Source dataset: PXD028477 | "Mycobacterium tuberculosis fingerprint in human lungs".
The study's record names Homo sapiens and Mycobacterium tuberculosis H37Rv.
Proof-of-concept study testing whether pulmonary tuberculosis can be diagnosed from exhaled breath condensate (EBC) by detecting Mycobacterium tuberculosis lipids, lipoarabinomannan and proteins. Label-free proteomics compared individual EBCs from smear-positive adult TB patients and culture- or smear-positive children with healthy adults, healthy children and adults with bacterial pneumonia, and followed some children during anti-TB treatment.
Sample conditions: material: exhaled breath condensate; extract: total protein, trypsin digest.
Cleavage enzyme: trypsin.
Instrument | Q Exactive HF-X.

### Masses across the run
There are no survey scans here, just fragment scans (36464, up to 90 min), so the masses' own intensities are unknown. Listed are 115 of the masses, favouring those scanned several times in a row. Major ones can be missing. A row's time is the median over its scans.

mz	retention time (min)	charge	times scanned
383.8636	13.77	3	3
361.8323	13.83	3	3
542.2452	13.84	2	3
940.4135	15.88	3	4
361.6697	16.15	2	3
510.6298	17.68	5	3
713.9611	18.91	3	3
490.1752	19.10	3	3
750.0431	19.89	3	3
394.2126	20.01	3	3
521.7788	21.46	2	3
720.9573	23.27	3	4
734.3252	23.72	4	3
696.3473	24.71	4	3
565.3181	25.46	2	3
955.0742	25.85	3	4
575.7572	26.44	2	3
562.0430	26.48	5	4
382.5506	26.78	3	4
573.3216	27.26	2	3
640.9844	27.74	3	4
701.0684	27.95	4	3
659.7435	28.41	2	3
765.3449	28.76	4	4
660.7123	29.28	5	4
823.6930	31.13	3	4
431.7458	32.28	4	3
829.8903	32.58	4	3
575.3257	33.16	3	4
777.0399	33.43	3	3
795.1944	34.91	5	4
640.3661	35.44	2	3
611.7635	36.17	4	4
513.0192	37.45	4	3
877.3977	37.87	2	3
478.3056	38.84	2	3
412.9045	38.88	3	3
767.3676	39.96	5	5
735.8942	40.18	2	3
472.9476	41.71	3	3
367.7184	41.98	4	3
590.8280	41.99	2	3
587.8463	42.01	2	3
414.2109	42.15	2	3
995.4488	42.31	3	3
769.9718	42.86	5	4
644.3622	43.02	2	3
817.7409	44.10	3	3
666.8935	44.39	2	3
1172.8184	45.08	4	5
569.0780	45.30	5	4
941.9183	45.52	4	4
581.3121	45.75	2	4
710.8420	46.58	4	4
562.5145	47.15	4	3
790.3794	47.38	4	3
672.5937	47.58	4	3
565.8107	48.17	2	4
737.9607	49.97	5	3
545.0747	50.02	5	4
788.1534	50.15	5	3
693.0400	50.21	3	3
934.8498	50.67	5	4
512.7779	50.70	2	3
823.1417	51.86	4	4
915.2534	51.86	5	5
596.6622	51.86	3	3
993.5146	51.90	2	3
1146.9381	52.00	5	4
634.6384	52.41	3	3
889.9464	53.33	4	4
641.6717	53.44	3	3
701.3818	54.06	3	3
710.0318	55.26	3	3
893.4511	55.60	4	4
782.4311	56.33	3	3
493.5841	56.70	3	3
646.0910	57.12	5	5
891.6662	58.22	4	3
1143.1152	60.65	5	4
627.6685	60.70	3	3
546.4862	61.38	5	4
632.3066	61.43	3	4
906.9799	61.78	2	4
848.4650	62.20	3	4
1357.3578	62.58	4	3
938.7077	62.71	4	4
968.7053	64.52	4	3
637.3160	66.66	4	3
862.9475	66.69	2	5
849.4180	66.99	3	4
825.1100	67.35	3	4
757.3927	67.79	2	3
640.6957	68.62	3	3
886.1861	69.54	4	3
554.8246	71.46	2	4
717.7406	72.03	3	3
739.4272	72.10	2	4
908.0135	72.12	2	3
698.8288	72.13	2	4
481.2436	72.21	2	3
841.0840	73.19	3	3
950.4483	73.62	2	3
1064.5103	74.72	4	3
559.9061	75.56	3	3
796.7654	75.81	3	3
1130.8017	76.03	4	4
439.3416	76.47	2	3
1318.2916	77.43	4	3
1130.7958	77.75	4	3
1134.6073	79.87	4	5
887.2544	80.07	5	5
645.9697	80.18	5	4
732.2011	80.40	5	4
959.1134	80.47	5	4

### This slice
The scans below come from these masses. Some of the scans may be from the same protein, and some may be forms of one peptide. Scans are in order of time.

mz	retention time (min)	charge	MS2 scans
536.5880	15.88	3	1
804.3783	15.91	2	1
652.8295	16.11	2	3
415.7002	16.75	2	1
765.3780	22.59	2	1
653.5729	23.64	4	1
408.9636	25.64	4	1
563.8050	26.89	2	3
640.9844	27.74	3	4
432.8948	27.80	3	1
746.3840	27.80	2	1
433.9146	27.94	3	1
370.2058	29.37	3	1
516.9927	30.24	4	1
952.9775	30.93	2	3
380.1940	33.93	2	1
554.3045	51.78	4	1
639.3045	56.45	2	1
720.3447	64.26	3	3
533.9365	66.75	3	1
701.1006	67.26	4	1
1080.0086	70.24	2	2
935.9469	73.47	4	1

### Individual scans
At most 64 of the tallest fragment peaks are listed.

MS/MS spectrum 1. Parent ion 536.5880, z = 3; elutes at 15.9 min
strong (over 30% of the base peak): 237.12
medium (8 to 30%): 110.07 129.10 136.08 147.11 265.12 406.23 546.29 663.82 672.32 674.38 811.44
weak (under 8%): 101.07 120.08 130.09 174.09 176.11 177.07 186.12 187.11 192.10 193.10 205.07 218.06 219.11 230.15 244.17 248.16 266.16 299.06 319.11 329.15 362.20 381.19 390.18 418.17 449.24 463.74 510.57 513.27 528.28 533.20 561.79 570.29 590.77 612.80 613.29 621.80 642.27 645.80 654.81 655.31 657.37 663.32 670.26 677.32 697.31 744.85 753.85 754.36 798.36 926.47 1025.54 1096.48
Fragment matches: 110.07 is immonium H, 129.10 is y_1-H2O, 130.09 is y_1-NH3, 136.08 is immonium Y, 147.11 is y_1, 177.07 is internal TC-CO, 205.07 is internal TC, 218.06 is internal CN, 230.15 is y_2-H2O, 237.12 is a_2, 248.16 is y_2, 265.12 is b_2, 266.16 is internal HK, 319.11 is internal TCN, 329.15 is internal NVD, 362.20 is y_3, 381.19 is internal DHK, 406.23 is y_7++, 418.17 is internal TCNV, 449.24 is y_4, 463.74 is y_8++, 513.27 is y_9++, 528.28 is y_5-H2O, 546.29 is y_5, 561.79 is y_10-NH3++, 570.29 is y_10++, 612.80 is y_11-H2O++, 613.29 is y_11-NH3++, 621.80 is y_11++, 663.32 is y_12-H2O++, 663.82 is y_12-H2O++ 13C, 672.32 is y_12++, 674.38 is y_6, 744.85 is y_13-H2O++, 753.85 is y_13++, 754.36 is y_13++ 13C, 811.44 is y_7, 926.47 is y_8, 1025.54 is y_9
Peptide candidates: {"TYTCNVDHKPSNTK": "near certain, 99%"}
Protein: Immunoglobulin heavy constant gamma 2 (IGHG2, P01859) (or a close relative)

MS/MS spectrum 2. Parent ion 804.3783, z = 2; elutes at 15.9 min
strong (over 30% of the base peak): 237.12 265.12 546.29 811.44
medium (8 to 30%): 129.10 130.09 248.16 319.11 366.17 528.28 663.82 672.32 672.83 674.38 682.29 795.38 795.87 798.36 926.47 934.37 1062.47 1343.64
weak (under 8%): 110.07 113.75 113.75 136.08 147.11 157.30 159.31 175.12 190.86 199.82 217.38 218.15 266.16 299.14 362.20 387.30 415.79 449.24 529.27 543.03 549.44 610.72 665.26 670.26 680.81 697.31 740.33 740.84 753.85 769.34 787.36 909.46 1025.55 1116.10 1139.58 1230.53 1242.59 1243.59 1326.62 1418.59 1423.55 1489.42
The same neutral mass as scan 1, at another charge and at about the same time. Recurring here: scan 1's y_4, y_5, y_6, y_7, y_8, y_9, y_12++ and y_13++.
Fragment matches: 110.07 is immonium H, 129.10 is y_1-H2O, 130.09 is y_1-NH3, 136.08 is immonium Y, 147.11 is y_1, 237.12 is a_2, 248.16 is y_2, 265.12 is b_2, 266.16 is internal HK, 299.14 is internal PSN, 319.11 is internal TCN, 362.20 is y_3, 366.17 is b_3, 449.24 is y_4, 528.28 is y_5-H2O, 529.27 is y_5-NH3, 546.29 is y_5, 665.26 is b_6-NH3, 672.32 is y_12++, 672.83 is y_12++ 13C, 674.38 is y_6, 680.81 is b_12++, 682.29 is b_6, 753.85 is y_13++, 795.38 is parent-H2O++, 795.87 is parent-NH3++, 811.44 is y_7, 926.47 is y_8, 934.37 is b_8, 1025.55 is y_9, 1062.47 is b_9, 1139.58 is y_10, 1242.59 is y_11, 1243.59 is y_11 13C, 1326.62 is y_12-NH3, 1343.64 is y_12
Peptide candidates: {"TYTCNVDHKPSNTK": "near certain, 99%"}
Protein: Immunoglobulin heavy constant gamma 2 (IGHG2, P01859) (or a close relative)

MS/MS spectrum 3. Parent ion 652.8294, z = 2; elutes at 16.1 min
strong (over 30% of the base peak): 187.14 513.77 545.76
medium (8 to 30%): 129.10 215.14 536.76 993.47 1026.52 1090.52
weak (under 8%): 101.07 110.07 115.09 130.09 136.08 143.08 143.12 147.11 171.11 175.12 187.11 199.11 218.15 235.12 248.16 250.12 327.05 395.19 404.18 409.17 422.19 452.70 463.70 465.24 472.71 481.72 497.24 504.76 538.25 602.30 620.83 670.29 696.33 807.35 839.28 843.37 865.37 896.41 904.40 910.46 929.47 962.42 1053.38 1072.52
Fragment matches: 129.10 is y_1-H2O, 130.09 is y_1-NH3, 147.11 is y_1, 187.14 is a_2, 215.14 is b_2, 248.16 is y_2, 395.19 is y_3, 465.24 is y_8-CH4SO++, 497.24 is y_8++, 513.77 is y_9-CH4SO++, 536.76 is y_9-H2O++, 545.76 is y_9++, 602.30 is y_10++, 620.83 is parent-CH4SO++, 696.33 is internal PPSREE, 896.41 is y_7, 910.46 is b_8, 929.47 is y_8-CH4SO, 993.47 is y_8, 1026.52 is y_9-CH4SO, 1072.52 is y_9-H2O, 1090.52 is y_9
Peptide candidates: {"TLPPSREEM(+15.99)TK": "near certain, 99%"}
Protein: Immunoglobulin heavy constant gamma 2 (IGHG2, P01859) (or a close relative)

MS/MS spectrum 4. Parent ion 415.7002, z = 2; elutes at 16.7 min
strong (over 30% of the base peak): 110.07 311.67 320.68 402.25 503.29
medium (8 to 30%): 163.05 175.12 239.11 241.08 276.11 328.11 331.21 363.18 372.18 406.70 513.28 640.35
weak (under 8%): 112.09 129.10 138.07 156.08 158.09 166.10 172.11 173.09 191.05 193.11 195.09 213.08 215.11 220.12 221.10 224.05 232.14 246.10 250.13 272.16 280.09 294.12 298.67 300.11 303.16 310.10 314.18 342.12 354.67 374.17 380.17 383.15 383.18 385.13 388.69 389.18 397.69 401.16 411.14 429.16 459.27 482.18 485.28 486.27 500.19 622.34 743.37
Fragment matches: 110.07 is immonium H, 112.09 is immonium R-NH3, 158.09 is y_1-NH3, 163.05 is a_2, 173.09 is internal TA, 175.12 is y_1, 191.05 is b_2, 213.08 is internal CH-CO, 215.11 is y_2-NH3, 221.10 is internal HT-H2O, 232.14 is y_2, 239.11 is internal HT, 241.08 is internal CH, 272.16 is internal TAV, 300.11 is a_3, 310.10 is b_3-H2O, 311.67 is y_6-H2O++, 314.18 is y_3-NH3, 320.68 is y_6++, 328.11 is b_3, 331.21 is y_3, 342.12 is internal CHT, 363.18 is y_7-H2O++, 372.18 is y_7++, 401.16 is a_4, 402.25 is y_4, 406.70 is parent-H2O++, 411.14 is b_4-H2O, 429.16 is b_4, 482.18 is b_5-H2O, 485.28 is y_5-H2O, 486.27 is y_5-NH3, 500.19 is b_5, 503.29 is y_5, 622.34 is y_6-H2O, 640.35 is y_6, 743.37 is y_7
Peptide candidates: {"SCHTAVGR": "near certain, 99%"}
Protein: Serotransferrin (TF, P02787)

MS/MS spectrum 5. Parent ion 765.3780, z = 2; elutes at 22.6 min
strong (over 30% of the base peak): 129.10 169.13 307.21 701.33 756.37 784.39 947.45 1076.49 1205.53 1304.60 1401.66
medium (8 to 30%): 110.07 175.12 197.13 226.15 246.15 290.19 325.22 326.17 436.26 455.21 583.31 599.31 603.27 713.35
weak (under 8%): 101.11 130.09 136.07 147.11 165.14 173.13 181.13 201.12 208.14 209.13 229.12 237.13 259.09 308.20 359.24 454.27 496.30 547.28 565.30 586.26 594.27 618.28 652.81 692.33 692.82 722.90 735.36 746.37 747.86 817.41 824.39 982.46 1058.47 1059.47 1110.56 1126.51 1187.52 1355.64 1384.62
Fragment matches: 101.11 is a_1, 110.07 is immonium H, 136.07 is immonium Y, 169.13 is internal PV-CO, 175.12 is y_1, 197.13 is internal PV, 201.12 is internal VE-CO, 208.14 is b_2-H2O, 209.13 is b_2-NH3, 226.15 is b_2, 229.12 is internal VE, 246.15 is y_2, 259.09 is internal EE, 307.21 is b_3-H2O, 308.20 is b_3-NH3, 325.22 is b_3, 326.17 is internal PVE, 359.24 is y_3, 436.26 is b_4-H2O, 454.27 is b_4, 455.21 is internal PVEE, 496.30 is y_4, 565.30 is b_5-H2O, 583.31 is b_5, 586.26 is b_10++, 594.27 is y_10-H2O++, 599.31 is y_5, 603.27 is y_10++, 618.28 is internal PVEEY, 652.81 is y_11++, 692.33 is y_12-H2O++, 692.82 is y_12-NH3++, 701.33 is y_12++, 713.35 is y_6, 746.37 is b_6, 756.37 is parent-H2O++, 784.39 is y_7, 817.41 is b_7, 947.45 is y_8, 1058.47 is y_9-H2O, 1059.47 is y_9-NH3, 1076.49 is y_9, 1187.52 is y_10-H2O, 1205.53 is y_10, 1304.60 is y_11, 1355.64 is b_12, 1384.62 is y_12-NH3, 1401.66 is y_12
Peptide candidates: {"KPVEEYANCHLAR": "near certain, 99%"}
Protein: Serotransferrin (TF, P02787)

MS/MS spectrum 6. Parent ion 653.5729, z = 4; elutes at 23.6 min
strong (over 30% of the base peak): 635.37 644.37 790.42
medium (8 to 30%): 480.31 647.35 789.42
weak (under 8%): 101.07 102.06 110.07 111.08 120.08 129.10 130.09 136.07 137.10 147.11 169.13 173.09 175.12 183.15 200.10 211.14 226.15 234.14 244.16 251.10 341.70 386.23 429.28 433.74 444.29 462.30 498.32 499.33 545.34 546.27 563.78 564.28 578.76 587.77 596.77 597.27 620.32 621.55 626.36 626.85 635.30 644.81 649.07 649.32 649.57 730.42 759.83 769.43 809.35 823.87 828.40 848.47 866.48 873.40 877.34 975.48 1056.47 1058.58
Fragment matches: 101.07 is immonium Q, 102.06 is immonium E, 110.07 is immonium H, 136.07 is immonium Y, 175.12 is y_1, 226.15 is b_2, 341.70 is y_6++, 433.74 is y_8++, 444.29 is y_4, 545.34 is y_5, 546.27 is y_14+++, 621.55 is y_21++++, 649.07 is parent-H2O++++, 649.32 is parent-NH3++++, 649.57 is parent-NH3++++ 13C, 769.43 is y_7, 823.87 is b_13++, 828.40 is y_21+++, 848.47 is y_8-H2O, 866.48 is y_8, 873.40 is b_14++, 975.48 is b_8
Peptide candidates: {"KPVDEYKDC(+119.00)HLAQVPSHTVVAR": "long shot, 35%"}
Protein: Serotransferrin (TF, P02787), if the peptide is right

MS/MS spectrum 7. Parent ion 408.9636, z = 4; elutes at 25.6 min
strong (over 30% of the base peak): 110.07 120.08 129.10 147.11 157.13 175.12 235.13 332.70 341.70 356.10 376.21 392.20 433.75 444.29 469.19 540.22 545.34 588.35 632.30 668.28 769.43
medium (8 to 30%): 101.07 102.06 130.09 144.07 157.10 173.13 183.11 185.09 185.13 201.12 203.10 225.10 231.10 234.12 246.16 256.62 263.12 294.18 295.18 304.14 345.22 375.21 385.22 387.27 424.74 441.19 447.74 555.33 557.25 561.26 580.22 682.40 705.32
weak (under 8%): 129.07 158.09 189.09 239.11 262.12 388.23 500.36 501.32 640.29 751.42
Fragment matches: 101.07 is immonium Q, 110.07 is immonium H, 157.10 is internal PS-CO, 157.13 is internal LA-CO, 158.09 is y_1-NH3, 173.13 is internal TV-CO, 175.12 is y_1, 183.11 is internal TV-H2O, 185.09 is internal PS, 185.13 is internal LA, 201.12 is internal TV, 225.10 is internal SH, 239.11 is internal HT, 246.16 is y_2, 332.70 is y_6-H2O++, 341.70 is y_6++, 345.22 is y_3, 356.10 is b_3, 376.21 is y_7-H2O++, 385.22 is y_7++, 424.74 is y_8-H2O++, 433.75 is y_8++, 441.19 is a_4, 444.29 is y_4, 469.19 is b_4, 540.22 is b_5, 545.34 is y_5, 640.29 is a_6, 668.28 is b_6, 682.40 is y_6, 751.42 is y_7-H2O, 769.43 is y_7
Peptide candidates: {"DCHLAQVPSHTVVAR": "near certain, 99%"}
Protein: Serotransferrin (TF, P02787)

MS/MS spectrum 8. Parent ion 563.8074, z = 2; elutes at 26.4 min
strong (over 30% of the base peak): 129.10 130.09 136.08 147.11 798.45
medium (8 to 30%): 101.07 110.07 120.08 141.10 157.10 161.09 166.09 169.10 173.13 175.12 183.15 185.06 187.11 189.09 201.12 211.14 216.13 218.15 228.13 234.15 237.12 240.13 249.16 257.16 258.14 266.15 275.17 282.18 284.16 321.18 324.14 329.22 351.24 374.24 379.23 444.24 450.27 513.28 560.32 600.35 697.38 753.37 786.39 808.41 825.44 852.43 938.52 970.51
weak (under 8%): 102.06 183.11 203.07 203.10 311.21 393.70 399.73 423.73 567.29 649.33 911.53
Fragment matches: 101.07 is immonium Q, 110.07 is immonium H, 129.10 is y_1-H2O, 130.09 is y_1-NH3, 147.11 is y_1, 161.09 is a_2, 189.09 is b_2, 257.16 is y_2-H2O, 258.14 is y_2-NH3, 275.17 is y_2, 284.16 is b_3-H2O, 374.24 is y_3, 513.28 is y_8++, 560.32 is y_4, 567.29 is b_5, 697.38 is y_5, 753.37 is b_6, 808.41 is y_6-NH3, 825.44 is y_6, 852.43 is b_7, 938.52 is y_7
Peptide candidates: {"TSIQHWVQK": "near certain, 99%"}
Protein: Haptoglobin-related protein (HPR, P00739)

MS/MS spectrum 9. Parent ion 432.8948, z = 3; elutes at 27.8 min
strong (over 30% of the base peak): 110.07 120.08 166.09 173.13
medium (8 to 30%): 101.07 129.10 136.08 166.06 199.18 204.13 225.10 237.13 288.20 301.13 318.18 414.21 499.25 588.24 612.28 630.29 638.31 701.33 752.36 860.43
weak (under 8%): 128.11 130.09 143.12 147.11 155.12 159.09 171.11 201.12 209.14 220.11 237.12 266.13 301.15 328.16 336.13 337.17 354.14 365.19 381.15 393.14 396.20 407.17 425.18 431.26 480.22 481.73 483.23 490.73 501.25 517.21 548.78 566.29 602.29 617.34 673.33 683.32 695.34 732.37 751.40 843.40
Fragment matches: 101.07 is immonium Q, 110.07 is immonium H, 129.10 is y_1-H2O, 130.09 is y_1-NH3, 147.11 is y_1, 159.09 is immonium W, 173.13 is a_2, 201.12 is b_2, 204.13 is y_2, 301.15 is y_3-NH3, 318.18 is y_3, 365.19 is internal VHQ, 381.15 is internal HQD, 414.21 is internal WLN, 431.26 is y_4, 480.22 is internal VHQD, 490.73 is y_8-NH3++, 499.25 is y_8++, 548.78 is y_9++, 617.34 is y_5, 732.37 is y_6, 843.40 is y_7-NH3, 860.43 is y_7
Peptide candidates: {"TVVHQDWLNGK": "near certain, 99%"}
Protein: Immunoglobulin heavy constant gamma 2 (IGHG2, P01859)

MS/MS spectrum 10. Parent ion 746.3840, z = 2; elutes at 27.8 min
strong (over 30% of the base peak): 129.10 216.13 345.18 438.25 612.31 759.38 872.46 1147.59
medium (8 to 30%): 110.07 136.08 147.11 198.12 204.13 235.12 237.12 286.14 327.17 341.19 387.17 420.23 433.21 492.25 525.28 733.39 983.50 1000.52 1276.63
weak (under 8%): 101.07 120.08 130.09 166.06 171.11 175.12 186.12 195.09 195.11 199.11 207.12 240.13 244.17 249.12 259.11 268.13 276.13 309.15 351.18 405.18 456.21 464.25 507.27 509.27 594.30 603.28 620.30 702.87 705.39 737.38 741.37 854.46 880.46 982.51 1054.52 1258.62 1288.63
Fragment matches: 101.07 is immonium Q, 110.07 is immonium H, 120.08 is immonium F, 129.10 is y_1-H2O, 130.09 is y_1-NH3, 147.11 is y_1, 186.12 is y_2-H2O, 195.09 is internal HG, 198.12 is b_2-H2O, 199.11 is b_2-NH3, 204.13 is y_2, 207.12 is internal PH-CO, 216.13 is b_2, 235.12 is internal PH, 276.13 is internal FQ, 327.17 is b_3-H2O, 341.19 is y_3, 345.18 is b_3, 387.17 is internal EFQ-H2O, 405.18 is internal EFQ, 420.23 is y_4-H2O, 438.25 is y_4, 464.25 is a_4, 492.25 is b_4, 507.27 is y_5-H2O, 525.28 is y_5, 594.30 is y_6-H2O, 603.28 is b_5-NH3, 612.31 is y_6, 620.30 is b_5, 702.87 is y_12++, 705.39 is a_6, 733.39 is b_6, 737.38 is parent-H2O++, 741.37 is y_7-H2O, 759.38 is y_7, 854.46 is y_8-H2O, 872.46 is y_8, 880.46 is b_7, 982.51 is y_9-H2O, 983.50 is y_9-NH3, 1000.52 is y_9, 1054.52 is b_9, 1147.59 is y_10, 1258.62 is y_11-H2O, 1276.63 is y_11, 1288.63 is b_11
Peptide candidates: {"SKEFQLFSSPHGK": "near certain, 99%"}
Protein: Serotransferrin (TF, P02787)

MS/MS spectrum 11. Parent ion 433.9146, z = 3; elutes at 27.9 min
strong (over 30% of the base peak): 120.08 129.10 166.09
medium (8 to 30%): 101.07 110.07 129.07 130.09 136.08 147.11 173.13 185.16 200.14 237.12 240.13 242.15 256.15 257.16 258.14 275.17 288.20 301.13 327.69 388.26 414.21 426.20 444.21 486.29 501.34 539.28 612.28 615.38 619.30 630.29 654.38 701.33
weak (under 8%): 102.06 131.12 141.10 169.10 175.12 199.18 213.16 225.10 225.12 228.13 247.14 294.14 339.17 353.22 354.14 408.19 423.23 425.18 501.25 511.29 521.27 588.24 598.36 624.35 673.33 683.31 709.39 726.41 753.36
Fragment matches: 101.07 is immonium Q, 102.06 is a_1, 129.10 is y_1-H2O, 130.09 is y_1-NH3, 147.11 is y_1, 240.13 is b_2-H2O, 257.16 is y_2-H2O, 258.14 is b_2, 275.17 is y_2, 388.26 is y_3, 426.20 is b_4-H2O, 444.21 is b_4, 501.34 is y_4, 539.28 is b_5-H2O, 598.36 is y_5-NH3, 615.38 is y_5, 726.41 is y_6-NH3
Peptide candidates: {"EKGEIQNILQK": "near certain, 99%"}
Protein: Plasma kallikrein (KLKB1, P03952)

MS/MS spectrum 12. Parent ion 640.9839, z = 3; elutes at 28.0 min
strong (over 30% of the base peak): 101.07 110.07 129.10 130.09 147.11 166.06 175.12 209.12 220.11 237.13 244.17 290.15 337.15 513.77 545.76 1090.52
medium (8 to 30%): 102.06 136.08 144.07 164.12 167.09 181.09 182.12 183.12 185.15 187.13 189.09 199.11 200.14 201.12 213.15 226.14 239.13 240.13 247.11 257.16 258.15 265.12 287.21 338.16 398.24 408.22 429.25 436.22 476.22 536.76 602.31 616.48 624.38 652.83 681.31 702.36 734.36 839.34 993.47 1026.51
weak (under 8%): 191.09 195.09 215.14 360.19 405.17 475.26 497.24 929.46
Fragment matches: 102.06 is a_1, 130.09 is y_1-NH3, 136.08 is immonium Y, 147.11 is y_1, 199.11 is a_2, 337.15 is b_3-H2O, 436.22 is b_4-H2O, 497.24 is y_8++, 513.77 is y_9-CH4SO++, 536.76 is y_9-H2O++, 545.76 is y_9++, 602.31 is y_10++, 652.83 is y_11++, 702.36 is y_12-CH4SO++, 734.36 is y_12++, 993.47 is y_8, 1090.52 is y_9
Peptide candidates: {"EPQVYTLPPSREEM(+15.99)TK": "long shot, 35%"}
Protein: Immunoglobulin heavy constant gamma 2 (IGHG2, P01859) (or a close relative), if the peptide is right

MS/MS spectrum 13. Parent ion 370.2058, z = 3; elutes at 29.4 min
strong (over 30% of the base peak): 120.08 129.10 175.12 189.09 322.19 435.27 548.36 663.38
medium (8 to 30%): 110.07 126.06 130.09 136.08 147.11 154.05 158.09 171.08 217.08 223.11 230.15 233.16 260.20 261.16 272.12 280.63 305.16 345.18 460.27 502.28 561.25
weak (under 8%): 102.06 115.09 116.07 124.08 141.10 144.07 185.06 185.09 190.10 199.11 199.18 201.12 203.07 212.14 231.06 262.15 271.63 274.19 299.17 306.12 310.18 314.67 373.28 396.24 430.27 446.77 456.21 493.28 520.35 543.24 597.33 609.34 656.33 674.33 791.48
Fragment matches: 102.06 is immonium E, 120.08 is immonium F, 158.09 is y_1-NH3, 175.12 is y_1, 189.09 is a_2, 212.14 is internal TK-H2O, 217.08 is b_2, 230.15 is internal TK, 233.16 is internal LF-CO, 261.16 is internal LF, 305.16 is y_2-NH3, 322.19 is y_2, 345.18 is internal TKD, 396.24 is y_6++, 435.27 is y_3, 446.77 is y_7++, 502.28 is y_8-H2O++, 543.24 is b_5-H2O, 548.36 is y_4, 561.25 is b_5, 656.33 is b_6-H2O, 663.38 is y_5, 674.33 is b_6, 791.48 is y_6
Peptide candidates: {"SETKDLLFR": "near certain, 99%"}
Protein: Serotransferrin (TF, P02787)

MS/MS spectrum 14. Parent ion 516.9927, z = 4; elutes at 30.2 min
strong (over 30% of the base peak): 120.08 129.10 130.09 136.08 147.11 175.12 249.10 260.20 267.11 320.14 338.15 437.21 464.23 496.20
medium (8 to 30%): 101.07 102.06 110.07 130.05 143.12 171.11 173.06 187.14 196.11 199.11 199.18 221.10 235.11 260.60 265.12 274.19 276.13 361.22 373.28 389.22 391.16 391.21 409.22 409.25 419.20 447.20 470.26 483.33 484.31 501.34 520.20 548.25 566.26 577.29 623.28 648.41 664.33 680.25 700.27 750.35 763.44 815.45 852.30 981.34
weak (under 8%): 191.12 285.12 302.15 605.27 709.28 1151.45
Fragment matches: 101.07 is immonium Q, 102.06 is a_1, 110.07 is immonium H, 120.08 is immonium F, 129.10 is y_1-H2O, 130.09 is y_1-NH3, 143.12 is internal AV-CO, 147.11 is y_1, 171.11 is internal AV, 173.06 is internal GD, 249.10 is b_2-H2O, 267.11 is b_2, 276.13 is internal FQ, 320.14 is b_3-H2O, 338.15 is b_3, 389.22 is internal FQL, 391.16 is internal DFQ, 409.22 is a_4, 419.20 is b_4-H2O, 437.21 is b_4, 483.33 is internal QLLK, 548.25 is b_5-H2O, 566.26 is b_5, 605.27 is b_6-H2O, 623.28 is b_6, 664.33 is y_11++, 750.35 is y_13++
Peptide candidates: {"EHAVEGDC(+47.98)DFQLLKLDGK": "long shot, 35%"}
Protein: Alpha-2-HS-glycoprotein (AHSG, P02765), if the peptide is right

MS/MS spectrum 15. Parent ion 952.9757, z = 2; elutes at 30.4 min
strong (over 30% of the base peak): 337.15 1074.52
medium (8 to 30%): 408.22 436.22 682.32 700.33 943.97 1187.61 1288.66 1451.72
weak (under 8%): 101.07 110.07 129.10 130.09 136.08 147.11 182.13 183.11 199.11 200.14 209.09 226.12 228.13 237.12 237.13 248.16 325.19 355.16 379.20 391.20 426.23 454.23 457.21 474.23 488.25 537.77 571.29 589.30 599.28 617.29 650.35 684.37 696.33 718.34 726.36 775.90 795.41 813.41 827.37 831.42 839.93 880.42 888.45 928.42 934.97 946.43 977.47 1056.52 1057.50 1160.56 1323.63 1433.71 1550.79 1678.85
Fragment matches: 101.07 is immonium Q, 129.10 is y_1-H2O, 130.09 is y_1-NH3, 136.08 is immonium Y, 147.11 is y_1, 199.11 is a_2, 200.14 is internal QV-CO, 209.09 is b_2-H2O, 226.12 is internal PQ, 228.13 is internal QV, 248.16 is y_2, 325.19 is internal PQV, 337.15 is b_3-H2O, 355.16 is b_3, 379.20 is y_3, 391.20 is internal QVY, 426.23 is a_4, 436.22 is b_4-H2O, 454.23 is b_4, 488.25 is internal PQVY, 537.77 is y_9++, 589.30 is a_5, 599.28 is b_5-H2O, 617.29 is b_5, 696.33 is internal PPSREE, 700.33 is b_6-H2O, 718.34 is b_6, 726.36 is y_12++, 775.90 is y_13++, 813.41 is b_7-H2O, 831.42 is b_7, 839.93 is y_14++, 880.42 is y_7, 888.45 is y_15++, 943.97 is parent-H2O++, 977.47 is y_8, 1056.52 is y_9-H2O, 1057.50 is y_9-NH3, 1074.52 is y_9, 1187.61 is y_10, 1288.66 is y_11, 1433.71 is y_12-H2O, 1451.72 is y_12, 1550.79 is y_13, 1678.85 is y_14
Peptide candidates: {"EPQVYTLPPSREEMTK": "near certain, 99%"}
Protein: Immunoglobulin heavy constant gamma 2 (IGHG2, P01859) (or a close relative)

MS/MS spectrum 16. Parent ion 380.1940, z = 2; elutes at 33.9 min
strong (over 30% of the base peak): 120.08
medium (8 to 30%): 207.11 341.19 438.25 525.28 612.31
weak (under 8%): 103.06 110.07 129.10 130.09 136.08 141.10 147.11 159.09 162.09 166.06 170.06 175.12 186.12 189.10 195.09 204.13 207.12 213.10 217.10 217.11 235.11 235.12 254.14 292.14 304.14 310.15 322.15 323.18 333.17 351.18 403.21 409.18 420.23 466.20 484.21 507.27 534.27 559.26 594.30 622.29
Against scan 10, the neutral mass is about 732.38 Da lighter. The peaks in common include that scan's y_1, y_2, y_3, y_4, y_5 and y_6.
Fragment matches: 110.07 is immonium H, 120.08 is immonium F, 129.10 is y_1-H2O, 130.09 is y_1-NH3, 147.11 is y_1, 186.12 is y_2-H2O, 195.09 is internal HG, 204.13 is y_2, 207.11 is a_2, 207.12 is internal PH-CO, 217.10 is b_2-H2O, 235.11 is b_2, 235.12 is internal PH, 254.14 is y_5-H2O++, 292.14 is internal PHG, 304.14 is internal SPH-H2O, 322.15 is internal SPH, 323.18 is y_3-H2O, 341.19 is y_3, 409.18 is internal SSPH, 420.23 is y_4-H2O, 438.25 is y_4, 507.27 is y_5-H2O, 525.28 is y_5, 594.30 is y_6-H2O, 612.31 is y_6
Peptide candidates: {"FSSPHGK": "near certain, 99%"}
Protein: Serotransferrin (TF, P02787)

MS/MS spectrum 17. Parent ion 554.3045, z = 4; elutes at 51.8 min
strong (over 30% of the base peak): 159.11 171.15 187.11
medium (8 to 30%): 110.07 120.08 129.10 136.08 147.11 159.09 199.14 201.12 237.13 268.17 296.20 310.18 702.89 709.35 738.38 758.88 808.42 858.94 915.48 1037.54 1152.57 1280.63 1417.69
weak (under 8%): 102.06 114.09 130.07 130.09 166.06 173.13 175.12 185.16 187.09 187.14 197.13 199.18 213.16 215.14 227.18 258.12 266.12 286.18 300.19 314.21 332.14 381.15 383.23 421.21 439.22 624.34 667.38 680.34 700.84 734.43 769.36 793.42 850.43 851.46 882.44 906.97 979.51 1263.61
Fragment matches: 102.06 is immonium E, 110.07 is immonium H, 129.10 is y_1-H2O, 130.09 is y_1-NH3, 136.08 is immonium Y, 147.11 is y_1, 159.09 is immonium W, 159.11 is internal VS-CO, 171.15 is a_2, 173.13 is internal TV-CO, 185.16 is internal VL-CO, 187.11 is internal VS, 187.14 is internal LT-CO, 197.13 is internal LT-H2O, 199.14 is b_2, 201.12 is internal TV, 213.16 is internal VL, 215.14 is internal LT, 237.13 is internal VH, 266.12 is internal HQ, 268.17 is b_3-H2O, 286.18 is b_3, 296.20 is internal VLT-H2O, 300.19 is internal SVL, 310.18 is y_2, 314.21 is internal VLT, 381.15 is internal HQD, 421.21 is y_3-H2O, 439.22 is y_3, 624.34 is y_5, 700.84 is y_11-NH3++, 709.35 is y_11++, 738.38 is y_6, 758.88 is y_12++, 808.42 is y_13++, 850.43 is y_14-NH3++, 851.46 is y_7, 858.94 is y_14++, 906.97 is y_15-NH3++, 915.48 is y_15++, 1037.54 is y_8, 1152.57 is y_9, 1263.61 is y_10-NH3, 1280.63 is y_10, 1417.69 is y_11
Peptide candidates: {"VVSVLTVVHQDWLNGKEYK": "near certain, 99%"}
Protein: Immunoglobulin heavy constant gamma 2 (IGHG2, P01859)

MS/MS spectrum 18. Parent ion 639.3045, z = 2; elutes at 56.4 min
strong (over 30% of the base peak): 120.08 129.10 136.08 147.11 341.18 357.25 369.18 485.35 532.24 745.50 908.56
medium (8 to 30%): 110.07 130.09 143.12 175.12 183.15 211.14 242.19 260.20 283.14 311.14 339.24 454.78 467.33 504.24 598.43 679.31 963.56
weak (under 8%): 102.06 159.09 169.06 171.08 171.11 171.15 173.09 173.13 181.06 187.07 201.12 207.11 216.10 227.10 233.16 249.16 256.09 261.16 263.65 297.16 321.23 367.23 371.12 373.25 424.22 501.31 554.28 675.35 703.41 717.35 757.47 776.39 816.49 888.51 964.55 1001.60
Fragment matches: 129.10 is y_1-H2O, 130.09 is y_1-NH3, 147.11 is y_1, 159.09 is immonium W, 169.06 is b_2-H2O, 187.07 is b_2, 242.19 is y_2-H2O, 256.09 is b_3-H2O, 260.20 is y_2, 371.12 is b_4-H2O, 675.35 is y_5, 776.39 is y_6
Peptide candidates: {"(+27.99)-SASDLTWDNLK": "long shot, 35%"}
Protein: Serotransferrin (TF, P02787), if the peptide is right

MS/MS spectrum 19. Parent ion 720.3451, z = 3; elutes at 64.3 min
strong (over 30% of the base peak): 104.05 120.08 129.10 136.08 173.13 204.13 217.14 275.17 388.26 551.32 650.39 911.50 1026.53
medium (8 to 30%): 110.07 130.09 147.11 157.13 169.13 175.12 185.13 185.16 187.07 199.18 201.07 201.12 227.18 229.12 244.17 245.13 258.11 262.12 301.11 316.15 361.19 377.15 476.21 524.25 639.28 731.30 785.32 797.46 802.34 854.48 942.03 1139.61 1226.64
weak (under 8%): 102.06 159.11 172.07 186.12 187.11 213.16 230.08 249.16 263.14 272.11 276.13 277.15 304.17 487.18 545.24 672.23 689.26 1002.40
Fragment matches: 102.06 is immonium E, 104.05 is immonium M, 120.08 is immonium F, 129.10 is y_1-H2O, 130.09 is y_1-NH3, 136.08 is immonium Y, 147.11 is y_1, 157.13 is internal IA-CO, 172.07 is internal NG, 173.13 is internal SL-CO, 185.13 is internal IA, 186.12 is y_2-H2O, 187.07 is internal GE, 187.11 is y_2-NH3, 201.12 is internal SL, 204.13 is y_2, 217.14 is a_2, 229.12 is internal LD, 230.08 is internal DGG, 245.13 is b_2, 249.16 is internal YI-CO, 258.11 is internal GEA, 262.12 is internal GGF, 263.14 is internal VY, 275.17 is y_3, 277.15 is internal YI, 301.11 is internal NGE, 304.17 is internal GFV, 316.15 is internal SLD, 361.19 is internal GGFV, 377.15 is internal DGGF, 388.26 is y_4, 545.24 is b_5, 551.32 is y_5, 650.39 is y_6, 731.30 is b_7, 785.32 is b_8-NH3, 797.46 is y_7, 802.34 is b_8, 854.48 is y_8, 911.50 is y_9, 1002.40 is b_10-H2O, 1026.53 is y_10, 1139.61 is y_11, 1226.64 is y_12
Peptide candidates: {"IMNGEADAMSLDGGFVYIAGK": "near certain, 99%"}
Protein: Serotransferrin (TF, P02787)

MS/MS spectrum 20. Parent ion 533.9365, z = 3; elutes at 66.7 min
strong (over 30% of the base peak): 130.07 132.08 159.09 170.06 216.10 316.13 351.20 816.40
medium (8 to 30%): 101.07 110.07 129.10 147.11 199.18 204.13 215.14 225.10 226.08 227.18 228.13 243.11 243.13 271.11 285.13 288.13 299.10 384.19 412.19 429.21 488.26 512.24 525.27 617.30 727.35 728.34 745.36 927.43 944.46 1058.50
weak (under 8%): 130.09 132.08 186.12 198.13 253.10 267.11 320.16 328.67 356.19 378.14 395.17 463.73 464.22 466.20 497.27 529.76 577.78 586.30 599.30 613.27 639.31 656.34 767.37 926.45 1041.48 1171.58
Fragment matches: 101.07 is immonium Q, 110.07 is immonium H, 129.10 is y_1-H2O, 130.09 is y_1-NH3, 147.11 is y_1, 159.09 is immonium W, 186.12 is y_2-H2O, 199.18 is internal LL-CO, 204.13 is y_2, 215.14 is internal EL-CO, 227.18 is internal LL, 228.13 is internal LN, 243.11 is internal NQ, 243.13 is internal EL, 267.11 is internal EH, 285.13 is internal HF, 288.13 is a_2, 316.13 is b_2, 351.20 is y_3, 356.19 is internal LNQ, 395.17 is internal QEH, 429.21 is b_3, 463.73 is y_8-H2O++, 464.22 is y_8-NH3++, 466.20 is internal AQEH, 488.26 is y_4, 529.76 is y_9++, 577.78 is y_10-NH3++, 586.30 is y_10++, 599.30 is y_5-H2O, 617.30 is y_5, 639.31 is b_5-NH3, 656.34 is b_5, 727.35 is b_12++, 728.34 is y_6-NH3, 745.36 is y_6, 767.37 is b_6-NH3, 816.40 is y_7, 926.45 is y_8-H2O, 927.43 is y_8-NH3, 944.46 is y_8, 1041.48 is y_9-NH3, 1058.50 is y_9, 1171.58 is y_10
Peptide candidates: {"WELLNQAQEHFGK": "near certain, 99%"}
Protein: Serotransferrin (TF, P02787)

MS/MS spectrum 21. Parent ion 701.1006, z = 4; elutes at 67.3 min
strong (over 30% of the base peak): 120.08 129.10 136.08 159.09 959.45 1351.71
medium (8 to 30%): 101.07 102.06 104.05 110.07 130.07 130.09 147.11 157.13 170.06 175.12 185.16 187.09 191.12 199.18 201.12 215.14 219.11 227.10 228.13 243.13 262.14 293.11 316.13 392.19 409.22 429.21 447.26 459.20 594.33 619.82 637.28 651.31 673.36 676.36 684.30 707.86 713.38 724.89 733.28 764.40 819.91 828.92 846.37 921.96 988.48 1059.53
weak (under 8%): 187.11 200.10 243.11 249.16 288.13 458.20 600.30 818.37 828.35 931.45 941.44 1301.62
Fragment matches: 101.07 is immonium Q, 102.06 is immonium E, 104.05 is immonium M, 110.07 is immonium H, 120.08 is immonium F, 129.10 is y_1-H2O, 130.09 is y_1-NH3, 147.11 is y_1, 159.09 is immonium W, 187.11 is y_3-NH3++, 200.10 is internal QA, 215.14 is internal EL-CO, 228.13 is internal LN, 243.11 is internal NQ, 243.13 is internal EL, 262.14 is y_2, 288.13 is internal WE-CO, 316.13 is internal WE, 429.21 is internal IWE, 447.26 is y_4, 594.33 is y_5, 651.31 is y_11++, 707.86 is y_12++, 713.38 is y_6-H2O, 733.28 is b_7, 764.40 is y_13++, 818.37 is a_8, 819.91 is y_14-H2O++, 828.35 is b_8-H2O, 828.92 is y_14++, 846.37 is b_8, 921.96 is y_15++, 931.45 is a_9, 941.44 is b_9-H2O, 959.45 is b_9, 988.48 is y_8, 1059.53 is y_9, 1301.62 is y_11
Peptide candidates: {"(+27.99)-SMGGKEDLIWELLNQAQEHFGKDK": "toss-up, 60%", "S(+27.99)MGGKEDLIWELLNQAQEHFGKDK": "long shot, 25%"}
Protein: Serotransferrin (TF, P02787)

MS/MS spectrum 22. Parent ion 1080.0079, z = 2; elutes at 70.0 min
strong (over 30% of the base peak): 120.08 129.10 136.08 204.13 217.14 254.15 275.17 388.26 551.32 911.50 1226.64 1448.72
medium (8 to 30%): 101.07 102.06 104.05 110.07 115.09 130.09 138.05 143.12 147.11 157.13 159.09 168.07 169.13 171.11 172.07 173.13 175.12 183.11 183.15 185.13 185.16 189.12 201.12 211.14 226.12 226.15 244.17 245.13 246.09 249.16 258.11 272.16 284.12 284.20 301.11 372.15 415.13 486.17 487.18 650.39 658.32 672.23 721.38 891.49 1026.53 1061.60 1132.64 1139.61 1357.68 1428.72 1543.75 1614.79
The same neutral mass as scan 19, in a different charge state, but 6 min later. Recurring here: scan 19's y_3, y_4, y_5, y_6, y_9, y_10, y_11 and y_12.
Fragment matches: 102.06 is immonium E, 104.05 is immonium M, 120.08 is immonium F, 129.10 is y_1-H2O, 130.09 is y_1-NH3, 136.08 is immonium Y, 147.11 is y_1, 157.13 is internal IA-CO, 172.07 is internal NG, 173.13 is internal SL-CO, 183.11 is internal SL-H2O, 185.13 is internal IA, 201.12 is internal SL, 204.13 is y_2, 217.14 is a_2, 245.13 is b_2, 246.09 is internal MN, 258.11 is internal GEA, 275.17 is y_3, 301.11 is internal NGE, 372.15 is internal NGEA, 388.26 is y_4, 551.32 is y_5, 650.39 is y_6, 911.50 is y_9, 1026.53 is y_10, 1139.61 is y_11, 1226.64 is y_12, 1357.68 is y_13, 1428.72 is y_14, 1543.75 is y_15, 1614.79 is y_16
Peptide candidates: {"IMNGEADAMSLDGGFVYIAGK": "near certain, 99%"}
Protein: Serotransferrin (TF, P02787)

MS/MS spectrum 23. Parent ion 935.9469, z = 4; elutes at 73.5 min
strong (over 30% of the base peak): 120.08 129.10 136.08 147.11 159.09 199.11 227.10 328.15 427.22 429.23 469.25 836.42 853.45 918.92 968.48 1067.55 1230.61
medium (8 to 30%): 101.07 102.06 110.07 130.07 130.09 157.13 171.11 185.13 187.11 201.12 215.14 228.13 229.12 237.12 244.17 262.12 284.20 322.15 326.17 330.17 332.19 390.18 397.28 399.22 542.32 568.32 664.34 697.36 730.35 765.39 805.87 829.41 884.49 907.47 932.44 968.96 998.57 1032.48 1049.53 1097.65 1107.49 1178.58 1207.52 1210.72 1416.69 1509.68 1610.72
Fragment matches: 101.07 is immonium Q, 102.06 is immonium E, 110.07 is immonium H, 120.08 is immonium F, 129.10 is y_1-H2O, 130.09 is y_1-NH3, 136.08 is immonium Y, 147.11 is y_1, 159.09 is immonium W, 171.11 is a_2, 187.11 is internal VS, 199.11 is b_2, 201.12 is y_2-NH3, 227.10 is internal PE, 228.13 is internal VQ, 229.12 is internal EV, 262.12 is internal FN, 326.17 is internal PEV, 328.15 is b_3, 330.17 is internal EVT, 332.19 is y_3, 390.18 is internal QFN, 399.22 is a_4, 427.22 is b_4, 469.25 is y_4, 568.32 is y_5, 697.36 is y_6, 730.35 is b_7, 805.87 is b_15++, 829.41 is b_8, 836.42 is y_8-NH3, 853.45 is y_8, 918.92 is b_17++, 968.48 is y_9, 1032.48 is b_19++, 1049.53 is y_10-H2O, 1067.55 is y_10, 1230.61 is y_11, 1416.69 is y_12, 1610.72 is b_15
Peptide candidates: {"TPEVTCVVVDVSHEDPEVQFNWYVDGVEVHNAK": "near certain, 99%"}
Protein: Immunoglobulin heavy constant gamma 2 (IGHG2, P01859)

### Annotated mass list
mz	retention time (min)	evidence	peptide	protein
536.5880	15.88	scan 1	TYTCNVDHKPSNTK	IGHG2 (or a close relative)
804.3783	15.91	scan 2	TYTCNVDHKPSNTK	IGHG2 (or a close relative)
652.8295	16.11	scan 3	TLPPSREEM(+15.99)TK	IGHG2 (or a close relative)
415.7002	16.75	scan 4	SCHTAVGR	TF
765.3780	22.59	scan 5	KPVEEYANCHLAR	TF
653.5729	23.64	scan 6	KPVDEYKDC(+119.00)HLAQVPSHTVVAR (only a guess)	TF, if the peptide is right
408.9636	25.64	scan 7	DCHLAQVPSHTVVAR	TF
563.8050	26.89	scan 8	TSIQHWVQK	HPR
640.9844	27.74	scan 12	EPQVYTLPPSREEM(+15.99)TK (only a guess)	IGHG2 (or a close relative), if the peptide is right
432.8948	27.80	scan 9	TVVHQDWLNGK	IGHG2
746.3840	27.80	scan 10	SKEFQLFSSPHGK	TF
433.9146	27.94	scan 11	EKGEIQNILQK	KLKB1
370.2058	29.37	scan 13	SETKDLLFR	TF
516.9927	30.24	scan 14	EHAVEGDC(+47.98)DFQLLKLDGK (only a guess)	AHSG, if the peptide is right
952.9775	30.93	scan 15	EPQVYTLPPSREEMTK	IGHG2 (or a close relative)
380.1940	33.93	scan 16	FSSPHGK	TF
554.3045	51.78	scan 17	VVSVLTVVHQDWLNGKEYK	IGHG2
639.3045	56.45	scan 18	(+27.99)-SASDLTWDNLK (only a guess)	TF, if the peptide is right
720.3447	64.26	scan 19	IMNGEADAMSLDGGFVYIAGK	TF
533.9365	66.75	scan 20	WELLNQAQEHFGK	TF
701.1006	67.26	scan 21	(+27.99)-SMGGKEDLIWELLNQAQEHFGKDK (site uncertain)	TF
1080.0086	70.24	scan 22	IMNGEADAMSLDGGFVYIAGK	TF
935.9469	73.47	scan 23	TPEVTCVVVDVSHEDPEVQFNWYVDGVEVHNAK	IGHG2

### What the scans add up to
- Scans 1, 2, 3, 9, 15, 17 and 23: 6 peptides of Immunoglobulin heavy constant gamma 2 (IGHG2, P01859). These scans cover residues 80-93, 135-167, 181-199 and 224-239 of its 395 residues. 3 of the peptides could also come from a close relative. Scan 12 may belong here too.
- Scans 4, 5, 7, 10, 13, 16, 19, 20, 21 and 22: 9 peptides of Serotransferrin (TF, P02787). These scans cover residues 259-310, 400-420, 468-475, 588-600 and 643-651 of its 698 residues. Scans 6 and 18 may belong here too.